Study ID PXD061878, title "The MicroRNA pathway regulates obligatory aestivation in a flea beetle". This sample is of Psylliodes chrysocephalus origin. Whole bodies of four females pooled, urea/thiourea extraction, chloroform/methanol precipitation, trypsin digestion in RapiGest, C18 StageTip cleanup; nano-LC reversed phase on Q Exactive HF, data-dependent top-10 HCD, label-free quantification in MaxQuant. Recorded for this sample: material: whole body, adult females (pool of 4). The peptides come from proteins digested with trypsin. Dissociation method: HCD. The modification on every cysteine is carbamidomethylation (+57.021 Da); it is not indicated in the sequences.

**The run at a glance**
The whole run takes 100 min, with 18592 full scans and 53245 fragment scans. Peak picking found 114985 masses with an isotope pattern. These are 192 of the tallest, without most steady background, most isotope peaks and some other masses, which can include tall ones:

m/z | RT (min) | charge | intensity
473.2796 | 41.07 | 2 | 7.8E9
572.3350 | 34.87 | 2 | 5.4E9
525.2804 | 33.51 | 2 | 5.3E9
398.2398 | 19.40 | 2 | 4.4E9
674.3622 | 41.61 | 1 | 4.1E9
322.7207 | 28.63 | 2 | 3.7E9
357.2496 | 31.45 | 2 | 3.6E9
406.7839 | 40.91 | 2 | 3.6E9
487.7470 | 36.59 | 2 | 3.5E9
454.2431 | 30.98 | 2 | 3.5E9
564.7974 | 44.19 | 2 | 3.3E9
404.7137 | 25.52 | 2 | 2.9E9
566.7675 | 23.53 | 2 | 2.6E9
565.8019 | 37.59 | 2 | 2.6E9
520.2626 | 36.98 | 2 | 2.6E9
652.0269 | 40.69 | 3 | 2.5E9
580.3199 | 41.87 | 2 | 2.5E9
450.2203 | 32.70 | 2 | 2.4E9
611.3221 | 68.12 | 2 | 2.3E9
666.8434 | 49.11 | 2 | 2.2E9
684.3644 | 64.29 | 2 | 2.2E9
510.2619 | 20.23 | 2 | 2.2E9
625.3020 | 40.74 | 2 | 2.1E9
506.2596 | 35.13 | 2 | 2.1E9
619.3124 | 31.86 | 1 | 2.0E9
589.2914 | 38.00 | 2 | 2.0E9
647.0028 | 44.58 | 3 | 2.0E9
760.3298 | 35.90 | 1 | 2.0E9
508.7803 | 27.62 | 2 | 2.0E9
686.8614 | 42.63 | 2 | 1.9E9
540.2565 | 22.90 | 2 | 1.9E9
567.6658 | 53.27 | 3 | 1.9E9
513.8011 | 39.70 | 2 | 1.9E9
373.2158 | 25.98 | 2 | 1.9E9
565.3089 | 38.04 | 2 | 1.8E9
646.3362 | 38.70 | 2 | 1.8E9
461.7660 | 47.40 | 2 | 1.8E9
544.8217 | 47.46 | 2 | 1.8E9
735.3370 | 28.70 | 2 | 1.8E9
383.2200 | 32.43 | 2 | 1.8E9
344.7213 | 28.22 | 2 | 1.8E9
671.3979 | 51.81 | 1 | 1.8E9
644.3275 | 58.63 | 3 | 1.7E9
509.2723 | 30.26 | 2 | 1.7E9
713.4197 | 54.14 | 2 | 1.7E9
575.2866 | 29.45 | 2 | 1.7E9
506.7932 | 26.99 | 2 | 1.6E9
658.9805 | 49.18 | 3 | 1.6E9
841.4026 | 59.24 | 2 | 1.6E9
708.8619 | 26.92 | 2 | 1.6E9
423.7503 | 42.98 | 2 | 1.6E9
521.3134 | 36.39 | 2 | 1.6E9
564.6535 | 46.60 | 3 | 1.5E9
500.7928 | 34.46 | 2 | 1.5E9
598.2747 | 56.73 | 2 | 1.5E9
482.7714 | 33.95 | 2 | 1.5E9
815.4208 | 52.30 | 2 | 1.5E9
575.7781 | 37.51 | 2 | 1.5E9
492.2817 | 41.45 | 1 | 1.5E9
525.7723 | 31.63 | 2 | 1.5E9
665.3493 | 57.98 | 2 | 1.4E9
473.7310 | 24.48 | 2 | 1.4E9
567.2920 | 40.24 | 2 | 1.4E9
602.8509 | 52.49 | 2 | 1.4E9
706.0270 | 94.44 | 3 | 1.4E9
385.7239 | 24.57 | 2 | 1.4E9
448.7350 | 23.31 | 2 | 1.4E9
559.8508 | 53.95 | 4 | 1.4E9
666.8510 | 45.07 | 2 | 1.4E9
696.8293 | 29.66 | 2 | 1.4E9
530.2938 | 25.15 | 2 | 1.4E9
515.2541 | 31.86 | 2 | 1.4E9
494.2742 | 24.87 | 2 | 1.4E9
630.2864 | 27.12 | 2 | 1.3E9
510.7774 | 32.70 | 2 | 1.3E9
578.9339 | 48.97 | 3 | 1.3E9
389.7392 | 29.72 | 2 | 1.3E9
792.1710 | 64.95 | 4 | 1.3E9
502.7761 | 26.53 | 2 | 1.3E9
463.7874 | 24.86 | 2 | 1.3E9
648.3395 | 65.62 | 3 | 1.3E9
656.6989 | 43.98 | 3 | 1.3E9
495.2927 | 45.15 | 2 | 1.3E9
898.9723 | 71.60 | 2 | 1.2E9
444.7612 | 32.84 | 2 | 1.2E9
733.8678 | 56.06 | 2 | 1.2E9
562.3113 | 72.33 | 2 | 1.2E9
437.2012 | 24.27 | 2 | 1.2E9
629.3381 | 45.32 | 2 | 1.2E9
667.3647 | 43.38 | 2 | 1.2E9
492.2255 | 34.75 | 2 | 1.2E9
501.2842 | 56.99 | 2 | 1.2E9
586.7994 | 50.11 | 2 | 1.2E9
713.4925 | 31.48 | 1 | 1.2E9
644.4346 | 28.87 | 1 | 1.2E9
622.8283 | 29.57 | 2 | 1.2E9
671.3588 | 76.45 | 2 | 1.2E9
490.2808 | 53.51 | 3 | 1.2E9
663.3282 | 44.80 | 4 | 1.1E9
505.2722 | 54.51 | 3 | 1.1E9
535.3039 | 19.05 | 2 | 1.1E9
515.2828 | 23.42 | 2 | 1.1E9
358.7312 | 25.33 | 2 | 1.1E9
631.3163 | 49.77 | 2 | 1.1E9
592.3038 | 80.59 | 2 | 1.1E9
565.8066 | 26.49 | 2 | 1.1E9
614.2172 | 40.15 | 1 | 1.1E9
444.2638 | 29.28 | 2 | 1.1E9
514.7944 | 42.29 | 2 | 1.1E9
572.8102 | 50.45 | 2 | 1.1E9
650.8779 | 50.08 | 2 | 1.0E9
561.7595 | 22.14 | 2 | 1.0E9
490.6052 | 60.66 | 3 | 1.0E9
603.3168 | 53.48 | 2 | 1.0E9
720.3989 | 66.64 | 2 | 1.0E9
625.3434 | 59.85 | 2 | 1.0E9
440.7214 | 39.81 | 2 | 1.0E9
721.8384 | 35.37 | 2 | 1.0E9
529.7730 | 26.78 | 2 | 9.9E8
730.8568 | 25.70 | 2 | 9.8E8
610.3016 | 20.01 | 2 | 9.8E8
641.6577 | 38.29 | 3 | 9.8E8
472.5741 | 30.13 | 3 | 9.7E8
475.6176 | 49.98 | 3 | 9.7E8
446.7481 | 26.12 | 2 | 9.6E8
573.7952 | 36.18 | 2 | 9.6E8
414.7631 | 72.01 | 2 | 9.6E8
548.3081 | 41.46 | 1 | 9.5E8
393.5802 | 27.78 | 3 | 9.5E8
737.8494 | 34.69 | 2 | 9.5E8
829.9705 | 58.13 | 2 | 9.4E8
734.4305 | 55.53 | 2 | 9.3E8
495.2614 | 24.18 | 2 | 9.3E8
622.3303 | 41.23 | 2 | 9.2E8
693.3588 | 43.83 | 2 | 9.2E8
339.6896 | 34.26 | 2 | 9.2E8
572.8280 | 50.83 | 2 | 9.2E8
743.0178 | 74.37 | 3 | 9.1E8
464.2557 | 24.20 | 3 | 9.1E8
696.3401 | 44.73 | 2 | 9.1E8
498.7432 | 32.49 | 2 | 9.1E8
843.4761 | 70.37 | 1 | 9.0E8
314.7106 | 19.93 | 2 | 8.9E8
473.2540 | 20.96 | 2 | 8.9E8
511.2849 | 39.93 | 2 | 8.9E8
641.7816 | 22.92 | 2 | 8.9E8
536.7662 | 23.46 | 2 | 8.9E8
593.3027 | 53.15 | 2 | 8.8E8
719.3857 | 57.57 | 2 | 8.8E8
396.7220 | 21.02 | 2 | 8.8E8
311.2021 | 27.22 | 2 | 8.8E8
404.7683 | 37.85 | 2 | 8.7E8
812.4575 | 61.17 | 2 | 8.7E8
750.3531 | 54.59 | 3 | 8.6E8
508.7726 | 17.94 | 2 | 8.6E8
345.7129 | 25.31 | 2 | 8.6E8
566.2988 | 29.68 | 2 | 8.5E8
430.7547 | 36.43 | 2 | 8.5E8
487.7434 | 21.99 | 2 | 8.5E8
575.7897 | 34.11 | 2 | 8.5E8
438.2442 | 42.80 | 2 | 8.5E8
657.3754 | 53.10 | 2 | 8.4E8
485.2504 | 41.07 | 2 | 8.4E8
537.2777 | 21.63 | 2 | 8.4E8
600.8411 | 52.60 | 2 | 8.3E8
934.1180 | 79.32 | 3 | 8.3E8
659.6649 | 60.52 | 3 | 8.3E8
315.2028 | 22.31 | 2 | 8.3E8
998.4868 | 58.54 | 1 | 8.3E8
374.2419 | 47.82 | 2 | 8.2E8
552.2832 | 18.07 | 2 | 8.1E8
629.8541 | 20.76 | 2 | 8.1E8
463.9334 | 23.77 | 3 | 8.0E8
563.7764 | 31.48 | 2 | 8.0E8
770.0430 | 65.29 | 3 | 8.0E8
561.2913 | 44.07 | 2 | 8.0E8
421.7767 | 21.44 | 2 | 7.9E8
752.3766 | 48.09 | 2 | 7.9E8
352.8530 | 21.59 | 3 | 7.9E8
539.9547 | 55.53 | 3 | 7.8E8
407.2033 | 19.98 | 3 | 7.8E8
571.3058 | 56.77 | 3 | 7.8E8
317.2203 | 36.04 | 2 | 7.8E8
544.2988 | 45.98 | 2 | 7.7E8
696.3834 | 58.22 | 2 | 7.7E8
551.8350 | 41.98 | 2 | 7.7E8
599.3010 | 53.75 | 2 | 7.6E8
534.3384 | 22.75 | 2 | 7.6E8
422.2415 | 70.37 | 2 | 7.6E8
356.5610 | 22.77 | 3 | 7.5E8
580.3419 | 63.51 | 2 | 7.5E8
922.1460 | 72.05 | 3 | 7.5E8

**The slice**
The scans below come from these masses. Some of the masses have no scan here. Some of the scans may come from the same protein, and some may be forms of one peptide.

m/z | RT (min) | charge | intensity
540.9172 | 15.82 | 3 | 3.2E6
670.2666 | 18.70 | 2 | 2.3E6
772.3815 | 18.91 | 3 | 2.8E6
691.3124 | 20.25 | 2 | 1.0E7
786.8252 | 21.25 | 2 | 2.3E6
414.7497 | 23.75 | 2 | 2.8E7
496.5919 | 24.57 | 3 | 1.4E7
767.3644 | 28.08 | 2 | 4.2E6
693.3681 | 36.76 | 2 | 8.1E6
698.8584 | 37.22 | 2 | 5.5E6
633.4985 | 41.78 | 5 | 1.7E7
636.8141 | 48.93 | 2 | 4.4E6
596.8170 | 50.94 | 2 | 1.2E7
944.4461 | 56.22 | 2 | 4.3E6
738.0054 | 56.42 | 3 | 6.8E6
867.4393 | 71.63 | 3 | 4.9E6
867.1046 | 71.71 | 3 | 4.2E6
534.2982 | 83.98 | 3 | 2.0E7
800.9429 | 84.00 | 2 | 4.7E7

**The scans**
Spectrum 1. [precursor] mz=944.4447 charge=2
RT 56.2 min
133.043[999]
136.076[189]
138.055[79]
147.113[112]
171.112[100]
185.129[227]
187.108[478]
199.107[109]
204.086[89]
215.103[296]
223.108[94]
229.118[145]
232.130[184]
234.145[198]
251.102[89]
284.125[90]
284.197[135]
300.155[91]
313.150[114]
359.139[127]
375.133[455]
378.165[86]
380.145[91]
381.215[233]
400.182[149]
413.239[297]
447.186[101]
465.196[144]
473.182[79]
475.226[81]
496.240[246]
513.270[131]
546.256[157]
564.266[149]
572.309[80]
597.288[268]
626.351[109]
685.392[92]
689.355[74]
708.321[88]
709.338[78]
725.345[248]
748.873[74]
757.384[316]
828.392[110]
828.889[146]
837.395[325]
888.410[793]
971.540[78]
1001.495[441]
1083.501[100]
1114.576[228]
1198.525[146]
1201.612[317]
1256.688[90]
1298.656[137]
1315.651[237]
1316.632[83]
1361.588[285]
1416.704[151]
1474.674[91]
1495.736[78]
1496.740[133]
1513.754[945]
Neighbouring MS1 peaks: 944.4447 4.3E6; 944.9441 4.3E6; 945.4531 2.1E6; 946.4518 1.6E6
Call: DVCPTNSLIYQTDFSK (99%)
Annotation: 133.043 is imm(C(cam)), 136.076 is imm(Y), 147.113 is y1, 171.112 is internal PT-CO, 187.108 is a2, 199.107 is internal PT, 215.103 is b2, 234.145 is y2, 313.150 is internal PTN, 359.139 is internal CPT, 375.133 is b3, 381.215 is y3, 400.182 is internal PTNS, 473.182 is internal CPTN, 496.240 is y4, 513.270 is internal PTNSL, 597.288 is y5, 626.351 is internal PTNSLI, 708.321 is y6-NH3, 725.345 is y6, 748.873 is y13-NH3++, 757.384 is y13++, 828.392 is y14-H2O++, 828.889 is y14-NH3++, 837.395 is y14++, 888.410 is y7, 1001.495 is y8, 1114.576 is y9, 1201.612 is y10, 1315.651 is y11, 1416.704 is y12, 1495.736 is y13-H2O, 1496.740 is y13-NH3, 1513.754 is y13

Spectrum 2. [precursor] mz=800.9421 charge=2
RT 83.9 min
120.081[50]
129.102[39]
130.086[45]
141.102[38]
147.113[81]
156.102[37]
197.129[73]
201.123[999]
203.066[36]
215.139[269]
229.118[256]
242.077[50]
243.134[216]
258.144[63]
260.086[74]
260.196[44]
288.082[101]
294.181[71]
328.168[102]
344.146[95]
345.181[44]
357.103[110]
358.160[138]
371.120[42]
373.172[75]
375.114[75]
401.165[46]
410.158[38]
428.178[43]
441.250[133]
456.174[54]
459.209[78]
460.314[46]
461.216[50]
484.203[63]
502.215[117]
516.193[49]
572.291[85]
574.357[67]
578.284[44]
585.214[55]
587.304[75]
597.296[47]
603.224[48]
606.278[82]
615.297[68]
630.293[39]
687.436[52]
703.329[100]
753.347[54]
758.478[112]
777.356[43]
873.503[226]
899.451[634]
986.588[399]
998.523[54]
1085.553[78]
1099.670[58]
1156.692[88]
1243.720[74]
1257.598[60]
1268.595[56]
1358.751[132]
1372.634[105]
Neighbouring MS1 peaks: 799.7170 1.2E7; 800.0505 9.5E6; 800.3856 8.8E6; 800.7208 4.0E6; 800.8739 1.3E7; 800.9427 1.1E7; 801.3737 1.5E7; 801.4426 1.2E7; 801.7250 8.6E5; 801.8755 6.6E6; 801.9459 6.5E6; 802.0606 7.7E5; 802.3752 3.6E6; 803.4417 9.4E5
Call: LEDSGILDALNSLIK (99%)
Annotation: 129.102 is y1-H2O, 130.086 is y1-NH3, 147.113 is y1, 215.139 is a2, 242.077 is internal DSG-H2O, 243.134 is b2, 258.144 is internal SGI, 260.086 is internal DSG, 260.196 is y2, 358.160 is b3, 373.172 is internal DSGI, 460.314 is y4, 484.203 is b5-H2O, 502.215 is b5, 574.357 is y5, 587.304 is a6, 615.297 is b6, 687.436 is y6, 758.478 is y7, 873.503 is y8, 986.588 is y9, 1099.670 is y10, 1156.692 is y11, 1243.720 is y12, 1358.751 is y13
Probable second peptide in the scan: DIDGDSVPVMMFFK, charge 2, m/z 800.87; its peaks: 229.118 is b2, 294.181 is y2, 344.146 is b3, 401.165 is b4, 441.250 is y3, 516.193 is b5, 572.291 is y4, 603.224 is b6, 703.329 is y5, 899.451 is y7, 998.523 is y8, 1085.553 is y9, 1257.598 is y11, 1372.634 is y12

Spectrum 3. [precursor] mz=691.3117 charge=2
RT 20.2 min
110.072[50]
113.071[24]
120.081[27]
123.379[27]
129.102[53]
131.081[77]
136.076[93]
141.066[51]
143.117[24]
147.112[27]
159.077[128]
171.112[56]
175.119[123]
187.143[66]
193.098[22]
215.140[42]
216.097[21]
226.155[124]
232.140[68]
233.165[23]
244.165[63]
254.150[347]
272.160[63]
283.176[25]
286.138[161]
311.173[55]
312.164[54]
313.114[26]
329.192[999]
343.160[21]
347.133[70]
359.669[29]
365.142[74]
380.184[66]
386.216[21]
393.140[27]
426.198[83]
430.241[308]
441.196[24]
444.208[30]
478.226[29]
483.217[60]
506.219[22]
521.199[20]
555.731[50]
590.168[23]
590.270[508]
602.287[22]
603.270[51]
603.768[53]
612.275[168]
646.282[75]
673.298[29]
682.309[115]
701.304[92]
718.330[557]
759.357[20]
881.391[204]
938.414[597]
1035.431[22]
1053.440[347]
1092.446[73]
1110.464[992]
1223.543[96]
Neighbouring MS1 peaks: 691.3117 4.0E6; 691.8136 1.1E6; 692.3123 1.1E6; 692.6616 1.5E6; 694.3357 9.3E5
Call: GTIGDGYQCTPGR (99%)
Annotation: 131.081 is a2, 136.076 is imm(Y), 141.066 is b2-H2O, 143.117 is internal IG-CO, 159.077 is b2, 171.112 is internal IG, 175.119 is y1, 187.143 is internal TI-CO, 215.140 is internal TI, 232.140 is y2, 244.165 is a3, 254.150 is b3-H2O, 272.160 is b3, 286.138 is internal IGD, 311.173 is b4-H2O, 312.164 is y3-NH3, 329.192 is y3, 343.160 is internal IGDG, 359.669 is y6++, 393.140 is internal GDGY, 426.198 is b5-H2O, 430.241 is y4, 441.196 is y7++, 444.208 is b5, 483.217 is b6-H2O, 555.731 is y10++, 590.270 is y5, 603.270 is y11-H2O++, 603.768 is y11-NH3++, 612.275 is y11++, 646.282 is b7-H2O, 682.309 is parent-H2O++, 701.304 is y6-NH3, 718.330 is y6, 881.391 is y7, 938.414 is y8, 1035.431 is b10-H2O, 1053.440 is b10, 1092.446 is y10-H2O, 1110.464 is y10, 1223.543 is y11

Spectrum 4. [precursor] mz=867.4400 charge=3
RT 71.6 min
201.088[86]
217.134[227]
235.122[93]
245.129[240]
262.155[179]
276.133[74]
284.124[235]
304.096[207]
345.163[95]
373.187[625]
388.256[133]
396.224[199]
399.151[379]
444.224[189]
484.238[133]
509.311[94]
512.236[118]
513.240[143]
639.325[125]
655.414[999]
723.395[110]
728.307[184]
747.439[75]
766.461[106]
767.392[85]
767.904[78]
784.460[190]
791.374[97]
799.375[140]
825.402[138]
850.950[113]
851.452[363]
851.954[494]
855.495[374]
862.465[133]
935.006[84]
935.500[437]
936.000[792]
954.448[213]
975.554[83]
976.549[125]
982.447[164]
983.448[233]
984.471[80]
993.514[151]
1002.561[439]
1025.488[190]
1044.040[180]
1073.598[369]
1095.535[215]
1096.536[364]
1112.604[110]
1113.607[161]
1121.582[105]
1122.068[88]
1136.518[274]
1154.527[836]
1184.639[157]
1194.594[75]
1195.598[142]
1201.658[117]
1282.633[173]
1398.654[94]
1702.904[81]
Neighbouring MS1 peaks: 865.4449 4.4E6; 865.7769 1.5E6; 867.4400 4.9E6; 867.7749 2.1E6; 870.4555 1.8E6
Call: HPQLYWEAEPFQAFAEPGIQIK at M+1 (99%)
Annotation: 235.122 is b2, 284.124 is internal EPG, 345.163 is b3-H2O, 373.187 is internal PFQ, 388.256 is y3, 396.224 is internal PGIQ, 444.224 is internal PFQA, 509.311 is internal PGIQI, 513.240 is b8++, 639.325 is b5, 655.414 is y6, 723.395 is y13++, 784.460 is y7, 799.375 is b13++, 825.402 is b6, 855.495 is y8, 954.448 is b7, 1002.561 is y9, 1025.488 is b8, 1073.598 is y10, 1136.518 is b9-H2O, 1154.527 is b9, 1184.639 is y11-NH3, 1201.658 is y11, 1398.654 is b11

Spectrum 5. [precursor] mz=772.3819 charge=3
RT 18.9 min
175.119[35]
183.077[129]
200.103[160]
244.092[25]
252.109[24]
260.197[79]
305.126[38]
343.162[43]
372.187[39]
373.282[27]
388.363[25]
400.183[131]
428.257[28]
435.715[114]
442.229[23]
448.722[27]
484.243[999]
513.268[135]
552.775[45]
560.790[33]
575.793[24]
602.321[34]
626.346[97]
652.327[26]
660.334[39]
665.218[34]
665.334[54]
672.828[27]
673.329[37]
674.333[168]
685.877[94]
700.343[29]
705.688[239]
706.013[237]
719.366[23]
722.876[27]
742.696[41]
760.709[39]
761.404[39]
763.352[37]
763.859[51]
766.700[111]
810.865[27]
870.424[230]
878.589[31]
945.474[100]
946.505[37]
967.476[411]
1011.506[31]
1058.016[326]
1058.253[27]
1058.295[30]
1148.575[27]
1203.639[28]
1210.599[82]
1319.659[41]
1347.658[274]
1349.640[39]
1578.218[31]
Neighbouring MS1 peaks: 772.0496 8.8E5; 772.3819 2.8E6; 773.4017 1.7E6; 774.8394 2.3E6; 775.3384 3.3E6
Call: AQPIQRPSCATHPPNCAPGVR at M+1 (90%)
Annotation: 175.119 is y1, 183.077 is b2-NH3, 200.103 is b2, 428.257 is y4, 435.715 is y8++, 484.243 is y9++, 552.775 is y10++, 665.334 is b12-H2O++, 673.329 is y18+++, 674.333 is b12++, 810.865 is y15++, 870.424 is y8, 967.476 is y9, 1058.016 is y19++, 1210.599 is b11, 1319.659 is a12, 1347.658 is b12

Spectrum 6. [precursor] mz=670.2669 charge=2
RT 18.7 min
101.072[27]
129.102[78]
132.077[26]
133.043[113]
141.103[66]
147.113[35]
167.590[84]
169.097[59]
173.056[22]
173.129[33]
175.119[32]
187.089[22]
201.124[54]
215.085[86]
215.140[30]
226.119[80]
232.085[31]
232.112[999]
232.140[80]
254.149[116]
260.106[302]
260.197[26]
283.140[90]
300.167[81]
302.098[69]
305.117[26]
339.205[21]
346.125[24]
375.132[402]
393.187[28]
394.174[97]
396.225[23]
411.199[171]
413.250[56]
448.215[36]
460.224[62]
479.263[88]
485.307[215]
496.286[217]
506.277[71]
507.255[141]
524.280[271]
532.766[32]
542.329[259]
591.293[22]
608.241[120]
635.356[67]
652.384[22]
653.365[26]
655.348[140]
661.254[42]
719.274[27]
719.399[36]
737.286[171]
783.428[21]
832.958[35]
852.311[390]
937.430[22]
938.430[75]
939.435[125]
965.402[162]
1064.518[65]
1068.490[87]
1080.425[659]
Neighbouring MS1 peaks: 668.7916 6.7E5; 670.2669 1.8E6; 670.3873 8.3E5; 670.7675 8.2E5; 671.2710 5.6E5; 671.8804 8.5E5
Call: CVDIDECSEGR (99%)
Annotation: 133.043 is a1, 175.119 is y1, 232.112 is a2, 232.140 is y2, 260.106 is b2, 375.132 is b3, 448.215 is y4, 608.241 is y5, 661.254 is parent-H2O++, 719.274 is y6-H2O, 737.286 is y6, 852.311 is y7, 965.402 is y8, 1080.425 is y9

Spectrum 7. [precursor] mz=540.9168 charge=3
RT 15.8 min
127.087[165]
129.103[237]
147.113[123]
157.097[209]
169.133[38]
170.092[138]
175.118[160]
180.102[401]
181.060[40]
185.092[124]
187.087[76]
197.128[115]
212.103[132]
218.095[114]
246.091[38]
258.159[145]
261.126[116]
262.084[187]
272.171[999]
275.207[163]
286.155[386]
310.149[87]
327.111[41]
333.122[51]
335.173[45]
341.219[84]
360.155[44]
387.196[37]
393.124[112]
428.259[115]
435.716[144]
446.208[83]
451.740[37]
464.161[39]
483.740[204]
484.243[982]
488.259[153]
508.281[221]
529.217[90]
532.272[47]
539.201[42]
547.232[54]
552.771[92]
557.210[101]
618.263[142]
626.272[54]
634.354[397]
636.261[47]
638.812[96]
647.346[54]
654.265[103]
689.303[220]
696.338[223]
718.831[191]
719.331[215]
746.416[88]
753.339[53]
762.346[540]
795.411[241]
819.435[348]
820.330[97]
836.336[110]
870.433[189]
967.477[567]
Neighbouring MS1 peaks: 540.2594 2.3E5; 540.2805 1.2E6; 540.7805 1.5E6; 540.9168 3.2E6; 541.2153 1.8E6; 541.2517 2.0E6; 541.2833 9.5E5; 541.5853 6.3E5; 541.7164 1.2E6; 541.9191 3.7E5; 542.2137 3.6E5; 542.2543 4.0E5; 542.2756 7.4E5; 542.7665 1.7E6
Call: PSCATHPPNCAPGVR (99%)
Annotation: 157.097 is a2, 175.118 is y1, 185.092 is b2, 310.149 is internal ATH, 327.111 is b3-H2O, 333.122 is internal CAT, 428.259 is y4, 435.716 is y8++, 484.243 is y9++, 552.771 is y10++, 626.272 is a6, 636.261 is b6-H2O, 638.812 is y12++, 654.265 is b6, 718.831 is y13++, 719.331 is y13++ isotope, 753.339 is y14-H2O++, 762.346 is y14++, 870.433 is y8, 967.477 is y9

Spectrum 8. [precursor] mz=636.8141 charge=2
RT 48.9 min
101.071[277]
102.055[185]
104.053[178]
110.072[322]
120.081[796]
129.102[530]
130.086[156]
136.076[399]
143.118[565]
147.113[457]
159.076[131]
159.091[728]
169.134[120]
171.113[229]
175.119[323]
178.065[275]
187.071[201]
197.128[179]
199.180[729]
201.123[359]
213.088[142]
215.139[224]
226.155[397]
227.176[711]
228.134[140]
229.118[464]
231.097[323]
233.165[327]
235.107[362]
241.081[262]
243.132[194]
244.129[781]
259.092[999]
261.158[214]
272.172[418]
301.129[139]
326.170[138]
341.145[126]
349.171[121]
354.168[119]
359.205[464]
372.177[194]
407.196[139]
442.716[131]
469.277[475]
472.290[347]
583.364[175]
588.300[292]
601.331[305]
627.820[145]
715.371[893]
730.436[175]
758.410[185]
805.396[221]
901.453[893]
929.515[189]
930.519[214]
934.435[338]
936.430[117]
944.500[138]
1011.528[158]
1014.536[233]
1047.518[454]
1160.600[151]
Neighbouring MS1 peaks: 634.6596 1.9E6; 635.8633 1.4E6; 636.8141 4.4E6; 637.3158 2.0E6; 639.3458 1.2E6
Call: EEIWNELSPR (99%)
Annotation: 102.055 is a1, 159.091 is imm(W), 175.119 is y1, 231.097 is a2, 241.081 is b2-H2O, 259.092 is b2, 272.172 is y2, 354.168 is b3-H2O, 359.205 is y3, 372.177 is b3, 442.716 is y7-NH3++, 472.290 is y4, 601.331 is y5, 715.371 is y6, 901.453 is y7, 1014.536 is y8

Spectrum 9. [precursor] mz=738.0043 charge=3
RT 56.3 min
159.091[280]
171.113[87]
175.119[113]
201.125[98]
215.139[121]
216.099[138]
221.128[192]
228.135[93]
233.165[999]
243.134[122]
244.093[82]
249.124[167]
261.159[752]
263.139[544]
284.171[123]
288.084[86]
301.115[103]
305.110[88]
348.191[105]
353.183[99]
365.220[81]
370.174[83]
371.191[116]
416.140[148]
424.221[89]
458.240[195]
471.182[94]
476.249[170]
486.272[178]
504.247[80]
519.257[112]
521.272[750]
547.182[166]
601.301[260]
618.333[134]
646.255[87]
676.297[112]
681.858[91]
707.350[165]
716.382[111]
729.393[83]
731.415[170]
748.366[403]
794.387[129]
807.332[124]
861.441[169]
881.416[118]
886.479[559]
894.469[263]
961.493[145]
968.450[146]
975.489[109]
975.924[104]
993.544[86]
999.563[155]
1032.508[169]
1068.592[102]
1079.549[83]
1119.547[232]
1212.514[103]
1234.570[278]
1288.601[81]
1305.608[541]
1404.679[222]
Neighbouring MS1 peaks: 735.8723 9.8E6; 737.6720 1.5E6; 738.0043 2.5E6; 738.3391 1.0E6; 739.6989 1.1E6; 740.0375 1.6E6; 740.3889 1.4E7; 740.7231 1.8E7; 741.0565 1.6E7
Call: IFDGDQMVADSGNLFDTTHK at M+1 (99%)
Annotation: 171.113 is internal VA, 216.099 is internal DQ-CO, 228.135 is internal NL, 233.165 is a2, 244.093 is internal DQ, 261.159 is b2, 284.171 is y2, 288.084 is internal DGD, 301.115 is internal GDQ, 348.191 is a3, 416.140 is internal DGDQ, 486.272 is y4, 601.301 is y5, 676.297 is b6, 748.366 is y6, 807.332 is b7, 861.441 is y7, 975.489 is y8, 975.924 is y18++, 1032.508 is y9, 1119.547 is y10, 1234.570 is y11, 1288.601 is y12-NH3, 1305.608 is y12, 1404.679 is y13

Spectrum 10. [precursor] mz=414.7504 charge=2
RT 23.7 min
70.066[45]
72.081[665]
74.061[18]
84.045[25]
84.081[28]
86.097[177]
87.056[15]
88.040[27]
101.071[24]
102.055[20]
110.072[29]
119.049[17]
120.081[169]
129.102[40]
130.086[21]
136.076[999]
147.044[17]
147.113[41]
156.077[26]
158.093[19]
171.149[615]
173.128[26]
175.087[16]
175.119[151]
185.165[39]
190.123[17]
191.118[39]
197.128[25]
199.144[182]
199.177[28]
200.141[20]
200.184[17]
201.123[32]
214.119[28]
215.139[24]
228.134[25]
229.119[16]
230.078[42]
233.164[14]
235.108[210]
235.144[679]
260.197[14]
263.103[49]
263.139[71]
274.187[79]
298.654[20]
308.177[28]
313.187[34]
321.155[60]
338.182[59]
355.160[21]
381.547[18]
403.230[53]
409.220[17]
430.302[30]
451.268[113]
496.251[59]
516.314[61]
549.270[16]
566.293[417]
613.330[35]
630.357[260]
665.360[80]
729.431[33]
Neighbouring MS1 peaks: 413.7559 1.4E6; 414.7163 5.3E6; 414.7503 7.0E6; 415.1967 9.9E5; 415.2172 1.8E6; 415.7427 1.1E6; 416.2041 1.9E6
Call: VVNLEVR (99%)
Annotation: 72.081 is imm(V), 84.045 is imm(E-H2O), 86.097 is imm(L/I), 87.056 is imm(N), 102.055 is imm(E), 158.093 is y1-NH3, 171.149 is a2, 175.119 is y1, 199.144 is b2, 274.187 is y2, 313.187 is b3, 403.230 is y3, 516.314 is y4, 613.330 is y5-NH3, 630.357 is y5, 729.431 is y6

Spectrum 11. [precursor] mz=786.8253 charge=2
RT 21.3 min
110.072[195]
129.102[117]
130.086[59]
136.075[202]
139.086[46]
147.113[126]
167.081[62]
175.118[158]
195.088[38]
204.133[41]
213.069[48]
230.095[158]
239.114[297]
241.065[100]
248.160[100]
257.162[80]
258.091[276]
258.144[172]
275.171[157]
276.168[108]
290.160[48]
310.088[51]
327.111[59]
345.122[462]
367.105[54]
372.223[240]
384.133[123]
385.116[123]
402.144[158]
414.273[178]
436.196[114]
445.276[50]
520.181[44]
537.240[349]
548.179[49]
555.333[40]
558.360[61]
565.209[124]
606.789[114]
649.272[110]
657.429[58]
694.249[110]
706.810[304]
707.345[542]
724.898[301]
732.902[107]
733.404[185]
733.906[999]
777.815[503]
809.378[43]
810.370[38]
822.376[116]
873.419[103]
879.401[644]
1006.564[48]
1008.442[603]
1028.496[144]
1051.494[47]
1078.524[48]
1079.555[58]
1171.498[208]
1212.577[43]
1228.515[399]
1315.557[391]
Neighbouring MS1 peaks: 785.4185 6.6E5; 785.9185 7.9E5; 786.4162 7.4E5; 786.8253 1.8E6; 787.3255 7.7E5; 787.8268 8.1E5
Call: CPSGYEGDGITCTR (99%)
Annotation: 136.075 is imm(Y), 175.118 is y1, 230.095 is a2, 258.091 is b2, 276.168 is y2, 327.111 is b3-H2O, 345.122 is b3, 384.133 is b4-H2O, 402.144 is b4, 436.196 is y3, 537.240 is y4, 565.209 is b5, 649.272 is y12-H2O++, 694.249 is b6, 706.810 is y13++, 707.345 is y6, 777.815 is parent-H2O++, 822.376 is y7, 879.401 is y8, 1008.442 is y9, 1171.498 is y10, 1228.515 is y11, 1315.557 is y12

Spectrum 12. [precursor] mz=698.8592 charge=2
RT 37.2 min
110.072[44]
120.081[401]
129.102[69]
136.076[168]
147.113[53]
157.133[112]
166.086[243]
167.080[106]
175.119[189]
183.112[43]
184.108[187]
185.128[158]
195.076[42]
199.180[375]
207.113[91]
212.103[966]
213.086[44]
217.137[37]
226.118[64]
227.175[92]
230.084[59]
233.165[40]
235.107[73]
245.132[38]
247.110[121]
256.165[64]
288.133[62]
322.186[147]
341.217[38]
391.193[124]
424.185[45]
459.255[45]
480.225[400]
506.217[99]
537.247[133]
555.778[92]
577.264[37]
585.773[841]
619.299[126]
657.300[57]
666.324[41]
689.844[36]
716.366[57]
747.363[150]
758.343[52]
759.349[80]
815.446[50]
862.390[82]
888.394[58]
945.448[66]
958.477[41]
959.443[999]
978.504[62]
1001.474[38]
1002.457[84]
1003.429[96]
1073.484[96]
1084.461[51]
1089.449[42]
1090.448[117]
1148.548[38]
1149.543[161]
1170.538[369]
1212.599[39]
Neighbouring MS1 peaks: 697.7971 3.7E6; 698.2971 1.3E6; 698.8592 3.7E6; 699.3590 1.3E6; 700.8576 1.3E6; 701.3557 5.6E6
Call: LIPNPDQLDTDR (99%)
Annotation: 175.119 is y1, 184.108 is internal PN-CO, 199.180 is a2, 212.103 is internal PN, 213.086 is internal PD, 227.175 is b2, 391.193 is y3, 424.185 is internal PNPD, 480.225 is y8++, 506.217 is y4, 537.247 is y9++, 577.264 is y10-NH3++, 585.773 is y10++, 619.299 is y5, 747.363 is y6, 862.390 is y7, 959.443 is y8, 1073.484 is y9, 1170.538 is y10

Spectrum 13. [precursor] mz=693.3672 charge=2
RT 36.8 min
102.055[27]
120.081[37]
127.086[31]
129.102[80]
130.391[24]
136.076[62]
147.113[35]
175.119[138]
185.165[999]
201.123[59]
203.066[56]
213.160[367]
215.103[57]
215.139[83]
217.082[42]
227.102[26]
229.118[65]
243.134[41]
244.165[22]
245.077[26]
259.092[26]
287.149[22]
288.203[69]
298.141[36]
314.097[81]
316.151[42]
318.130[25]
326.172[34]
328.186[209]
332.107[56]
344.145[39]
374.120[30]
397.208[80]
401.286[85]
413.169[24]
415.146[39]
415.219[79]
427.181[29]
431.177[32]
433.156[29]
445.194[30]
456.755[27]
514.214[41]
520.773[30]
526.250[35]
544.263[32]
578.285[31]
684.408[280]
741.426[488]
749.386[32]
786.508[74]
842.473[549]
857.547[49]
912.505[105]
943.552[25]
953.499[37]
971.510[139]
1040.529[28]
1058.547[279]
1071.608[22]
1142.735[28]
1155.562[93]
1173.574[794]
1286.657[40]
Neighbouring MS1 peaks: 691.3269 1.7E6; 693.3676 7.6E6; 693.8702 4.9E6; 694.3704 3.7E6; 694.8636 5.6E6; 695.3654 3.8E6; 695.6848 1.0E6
Call: VIDSETGPGEILR (99%)
Annotation: 102.055 is imm(E), 175.119 is y1, 185.165 is a2, 201.123 is internal ID-CO, 203.066 is internal DS, 213.160 is b2, 215.139 is internal EI-CO, 217.082 is internal SE, 229.118 is internal ID, 243.134 is internal EI, 288.203 is y2, 298.141 is internal IDS-H2O, 314.097 is internal DSE-H2O, 316.151 is internal IDS, 318.130 is internal SET, 328.186 is b3, 332.107 is internal DSE, 397.208 is b4-H2O, 401.286 is y3, 415.219 is b4, 433.156 is internal DSET, 445.194 is internal IDSE, 520.773 is y10-H2O++, 526.250 is b5-H2O, 544.263 is b5, 578.285 is y11-H2O++, 684.408 is y6, 741.426 is y7, 842.473 is y8, 953.499 is y9-H2O, 971.510 is y9, 1040.529 is y10-H2O, 1058.547 is y10, 1155.562 is y11-H2O, 1173.574 is y11, 1286.657 is y12

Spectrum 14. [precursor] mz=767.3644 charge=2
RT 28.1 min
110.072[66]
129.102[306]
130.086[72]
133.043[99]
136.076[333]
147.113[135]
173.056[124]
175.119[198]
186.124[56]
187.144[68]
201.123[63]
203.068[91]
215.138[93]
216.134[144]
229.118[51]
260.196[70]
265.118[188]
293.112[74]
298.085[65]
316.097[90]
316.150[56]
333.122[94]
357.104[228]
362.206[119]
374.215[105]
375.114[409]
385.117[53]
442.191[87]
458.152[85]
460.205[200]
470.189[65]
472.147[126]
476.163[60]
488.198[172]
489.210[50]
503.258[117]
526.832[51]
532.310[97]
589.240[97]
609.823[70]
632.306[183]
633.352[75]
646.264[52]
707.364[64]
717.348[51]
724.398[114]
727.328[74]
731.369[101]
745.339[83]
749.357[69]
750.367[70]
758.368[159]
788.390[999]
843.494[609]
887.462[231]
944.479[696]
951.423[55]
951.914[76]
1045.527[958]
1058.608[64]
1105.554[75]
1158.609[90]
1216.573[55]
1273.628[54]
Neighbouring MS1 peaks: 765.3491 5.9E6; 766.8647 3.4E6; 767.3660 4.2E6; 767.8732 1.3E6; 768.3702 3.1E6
Call: GDSDITGVGVEEAQR at M+1 (99%)
Annotation: 173.056 is b2, 175.119 is y1, 187.144 is internal IT-CO, 201.123 is internal DI-CO, 203.068 is internal DS, 215.138 is internal IT, 229.118 is internal DI, 316.150 is internal SDI, 357.104 is b4-H2O, 374.215 is y3, 375.114 is b4, 460.205 is a5, 470.189 is b5-H2O, 488.198 is b5, 503.258 is y4, 589.240 is b6, 632.306 is y5, 646.264 is b7, 727.328 is b8-H2O, 731.369 is y6, 745.339 is b8, 788.390 is y7, 887.462 is y8, 944.479 is y9, 1045.527 is y10, 1158.609 is y11, 1273.628 is y12

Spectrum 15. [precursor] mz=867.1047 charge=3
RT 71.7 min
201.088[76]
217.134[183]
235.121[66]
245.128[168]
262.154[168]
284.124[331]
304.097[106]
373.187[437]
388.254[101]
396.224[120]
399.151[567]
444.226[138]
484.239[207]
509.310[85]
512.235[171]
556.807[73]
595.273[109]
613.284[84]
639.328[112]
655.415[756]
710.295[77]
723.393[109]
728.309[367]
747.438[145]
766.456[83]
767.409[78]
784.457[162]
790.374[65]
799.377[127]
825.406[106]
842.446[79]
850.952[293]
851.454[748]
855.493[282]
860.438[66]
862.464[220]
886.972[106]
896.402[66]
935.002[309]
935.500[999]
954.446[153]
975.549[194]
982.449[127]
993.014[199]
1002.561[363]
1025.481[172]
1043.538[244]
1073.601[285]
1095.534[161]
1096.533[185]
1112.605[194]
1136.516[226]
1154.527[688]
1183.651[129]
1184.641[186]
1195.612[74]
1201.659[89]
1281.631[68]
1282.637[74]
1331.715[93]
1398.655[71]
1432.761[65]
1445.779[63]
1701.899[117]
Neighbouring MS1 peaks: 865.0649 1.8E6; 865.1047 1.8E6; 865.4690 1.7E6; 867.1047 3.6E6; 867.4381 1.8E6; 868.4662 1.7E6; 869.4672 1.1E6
Call: HPQLYWEAEPFQAFAEPGIQIK (99%)
Annotation: 235.121 is b2, 284.124 is internal EPG, 373.187 is internal PFQ, 388.254 is y3, 396.224 is internal PGIQ, 444.226 is internal PFQA, 509.310 is internal PGIQI, 639.328 is b5, 655.415 is y6, 723.393 is y13++, 784.457 is y7, 790.374 is b13-H2O++, 799.377 is b13++, 825.406 is b6, 855.493 is y8, 954.446 is b7, 1002.561 is y9, 1025.481 is b8, 1073.601 is y10, 1136.516 is b9-H2O, 1154.527 is b9, 1183.651 is y11-H2O, 1184.641 is y11-NH3, 1201.659 is y11, 1398.655 is b11, 1445.779 is y13

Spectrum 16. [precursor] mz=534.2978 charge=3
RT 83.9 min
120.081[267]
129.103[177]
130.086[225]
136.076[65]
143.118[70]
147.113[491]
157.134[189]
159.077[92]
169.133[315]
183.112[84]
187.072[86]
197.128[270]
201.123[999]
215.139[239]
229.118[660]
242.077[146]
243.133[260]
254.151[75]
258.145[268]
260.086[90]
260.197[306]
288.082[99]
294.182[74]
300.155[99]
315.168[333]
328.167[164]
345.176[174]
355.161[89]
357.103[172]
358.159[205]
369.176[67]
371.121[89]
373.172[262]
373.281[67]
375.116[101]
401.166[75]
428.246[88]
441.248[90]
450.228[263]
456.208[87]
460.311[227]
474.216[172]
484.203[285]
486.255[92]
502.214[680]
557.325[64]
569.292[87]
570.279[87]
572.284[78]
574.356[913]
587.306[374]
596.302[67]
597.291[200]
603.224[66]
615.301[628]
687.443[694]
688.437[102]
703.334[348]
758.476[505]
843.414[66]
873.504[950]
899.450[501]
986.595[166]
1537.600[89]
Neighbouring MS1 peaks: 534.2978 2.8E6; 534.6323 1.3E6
The same neutral mass as scan 2, in a different charge state and at about the same time. Shared peaks include scan 2's y1, y2, y4, y5, y6, y7, y8 and y9.
Call: LEDSGILDALNSLIK (99%)
Annotation: 129.103 is y1-H2O, 130.086 is y1-NH3, 147.113 is y1, 159.077 is internal DA-CO, 183.112 is internal SL-H2O, 187.072 is internal DA, 201.123 is internal SL, 215.139 is a2, 229.118 is internal LD, 242.077 is internal DSG-H2O, 243.133 is b2, 258.145 is internal SGI, 260.086 is internal DSG, 260.197 is y2, 300.155 is internal LDA, 315.168 is internal LNS, 358.159 is b3, 373.172 is internal DSGI, 373.281 is y3, 428.246 is y8-H2O++, 460.311 is y4, 484.203 is b5-H2O, 502.214 is b5, 557.325 is y5-NH3, 574.356 is y5, 587.306 is a6, 597.291 is b6-H2O, 615.301 is b6, 687.443 is y6, 758.476 is y7, 843.414 is b8, 873.504 is y8, 986.595 is y9

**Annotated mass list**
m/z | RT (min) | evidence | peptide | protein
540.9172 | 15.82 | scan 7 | PSCATHPPNCAPGVR | Cartilage oligomeric matrix protein (A0A9P0D3E7)
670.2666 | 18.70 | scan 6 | CVDIDECSEGR | Cartilage oligomeric matrix protein (A0A9P0D3E7)
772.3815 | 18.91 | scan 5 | AQPIQRPSCATHPPNCAPGVR at M+1 | Cartilage oligomeric matrix protein (A0A9P0D3E7)
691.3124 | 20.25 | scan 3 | GTIGDGYQCTPGR | Cartilage oligomeric matrix protein (A0A9P0D3E7)
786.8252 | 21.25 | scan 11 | CPSGYEGDGITCTR | Cartilage oligomeric matrix protein (A0A9P0D3E7)
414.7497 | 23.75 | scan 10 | VVNLEVR | Cartilage oligomeric matrix protein (A0A9P0D3E7)
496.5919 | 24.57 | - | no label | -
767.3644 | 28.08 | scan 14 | GDSDITGVGVEEAQR at M+1 | Cartilage oligomeric matrix protein (A0A9P0D3E7)
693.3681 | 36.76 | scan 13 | VIDSETGPGEILR | Cartilage oligomeric matrix protein (A0A9P0D3E7)
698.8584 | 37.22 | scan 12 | LIPNPDQLDTDR | Cartilage oligomeric matrix protein (A0A9P0D3E7)
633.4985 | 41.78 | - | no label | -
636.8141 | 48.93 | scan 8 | EEIWNELSPR | Cartilage oligomeric matrix protein (A0A9P0D3E7)
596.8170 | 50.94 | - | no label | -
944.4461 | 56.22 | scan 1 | DVCPTNSLIYQTDFSK | Cartilage oligomeric matrix protein (A0A9P0D3E7)
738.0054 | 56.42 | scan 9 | IFDGDQMVADSGNLFDTTHK at M+1 | Cartilage oligomeric matrix protein (A0A9P0D3E7)
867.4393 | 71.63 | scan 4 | HPQLYWEAEPFQAFAEPGIQIK at M+1 | Cartilage oligomeric matrix protein (A0A9P0D3E7)
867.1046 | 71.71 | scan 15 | HPQLYWEAEPFQAFAEPGIQIK | Cartilage oligomeric matrix protein (A0A9P0D3E7)
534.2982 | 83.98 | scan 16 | LEDSGILDALNSLIK | Cartilage oligomeric matrix protein (A0A9P0D3E7)
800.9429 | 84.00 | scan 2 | LEDSGILDALNSLIK | Cartilage oligomeric matrix protein (A0A9P0D3E7)

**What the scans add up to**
- Scans 1, 2, 3, 4, 5, 6, 7, 8, 9, 10, 11, 12, 13, 14, 15 and 16: 14 peptides of Cartilage oligomeric matrix protein (PSYICH_LOCUS14746, A0A9P0D3E7). These scans cover residues 248-269, 293-313, 329-341, 366-379, 455-469, 474-484, 741-752, 809-824, 908-942, 990-1009 and 1038-1047 of its 1068 residues.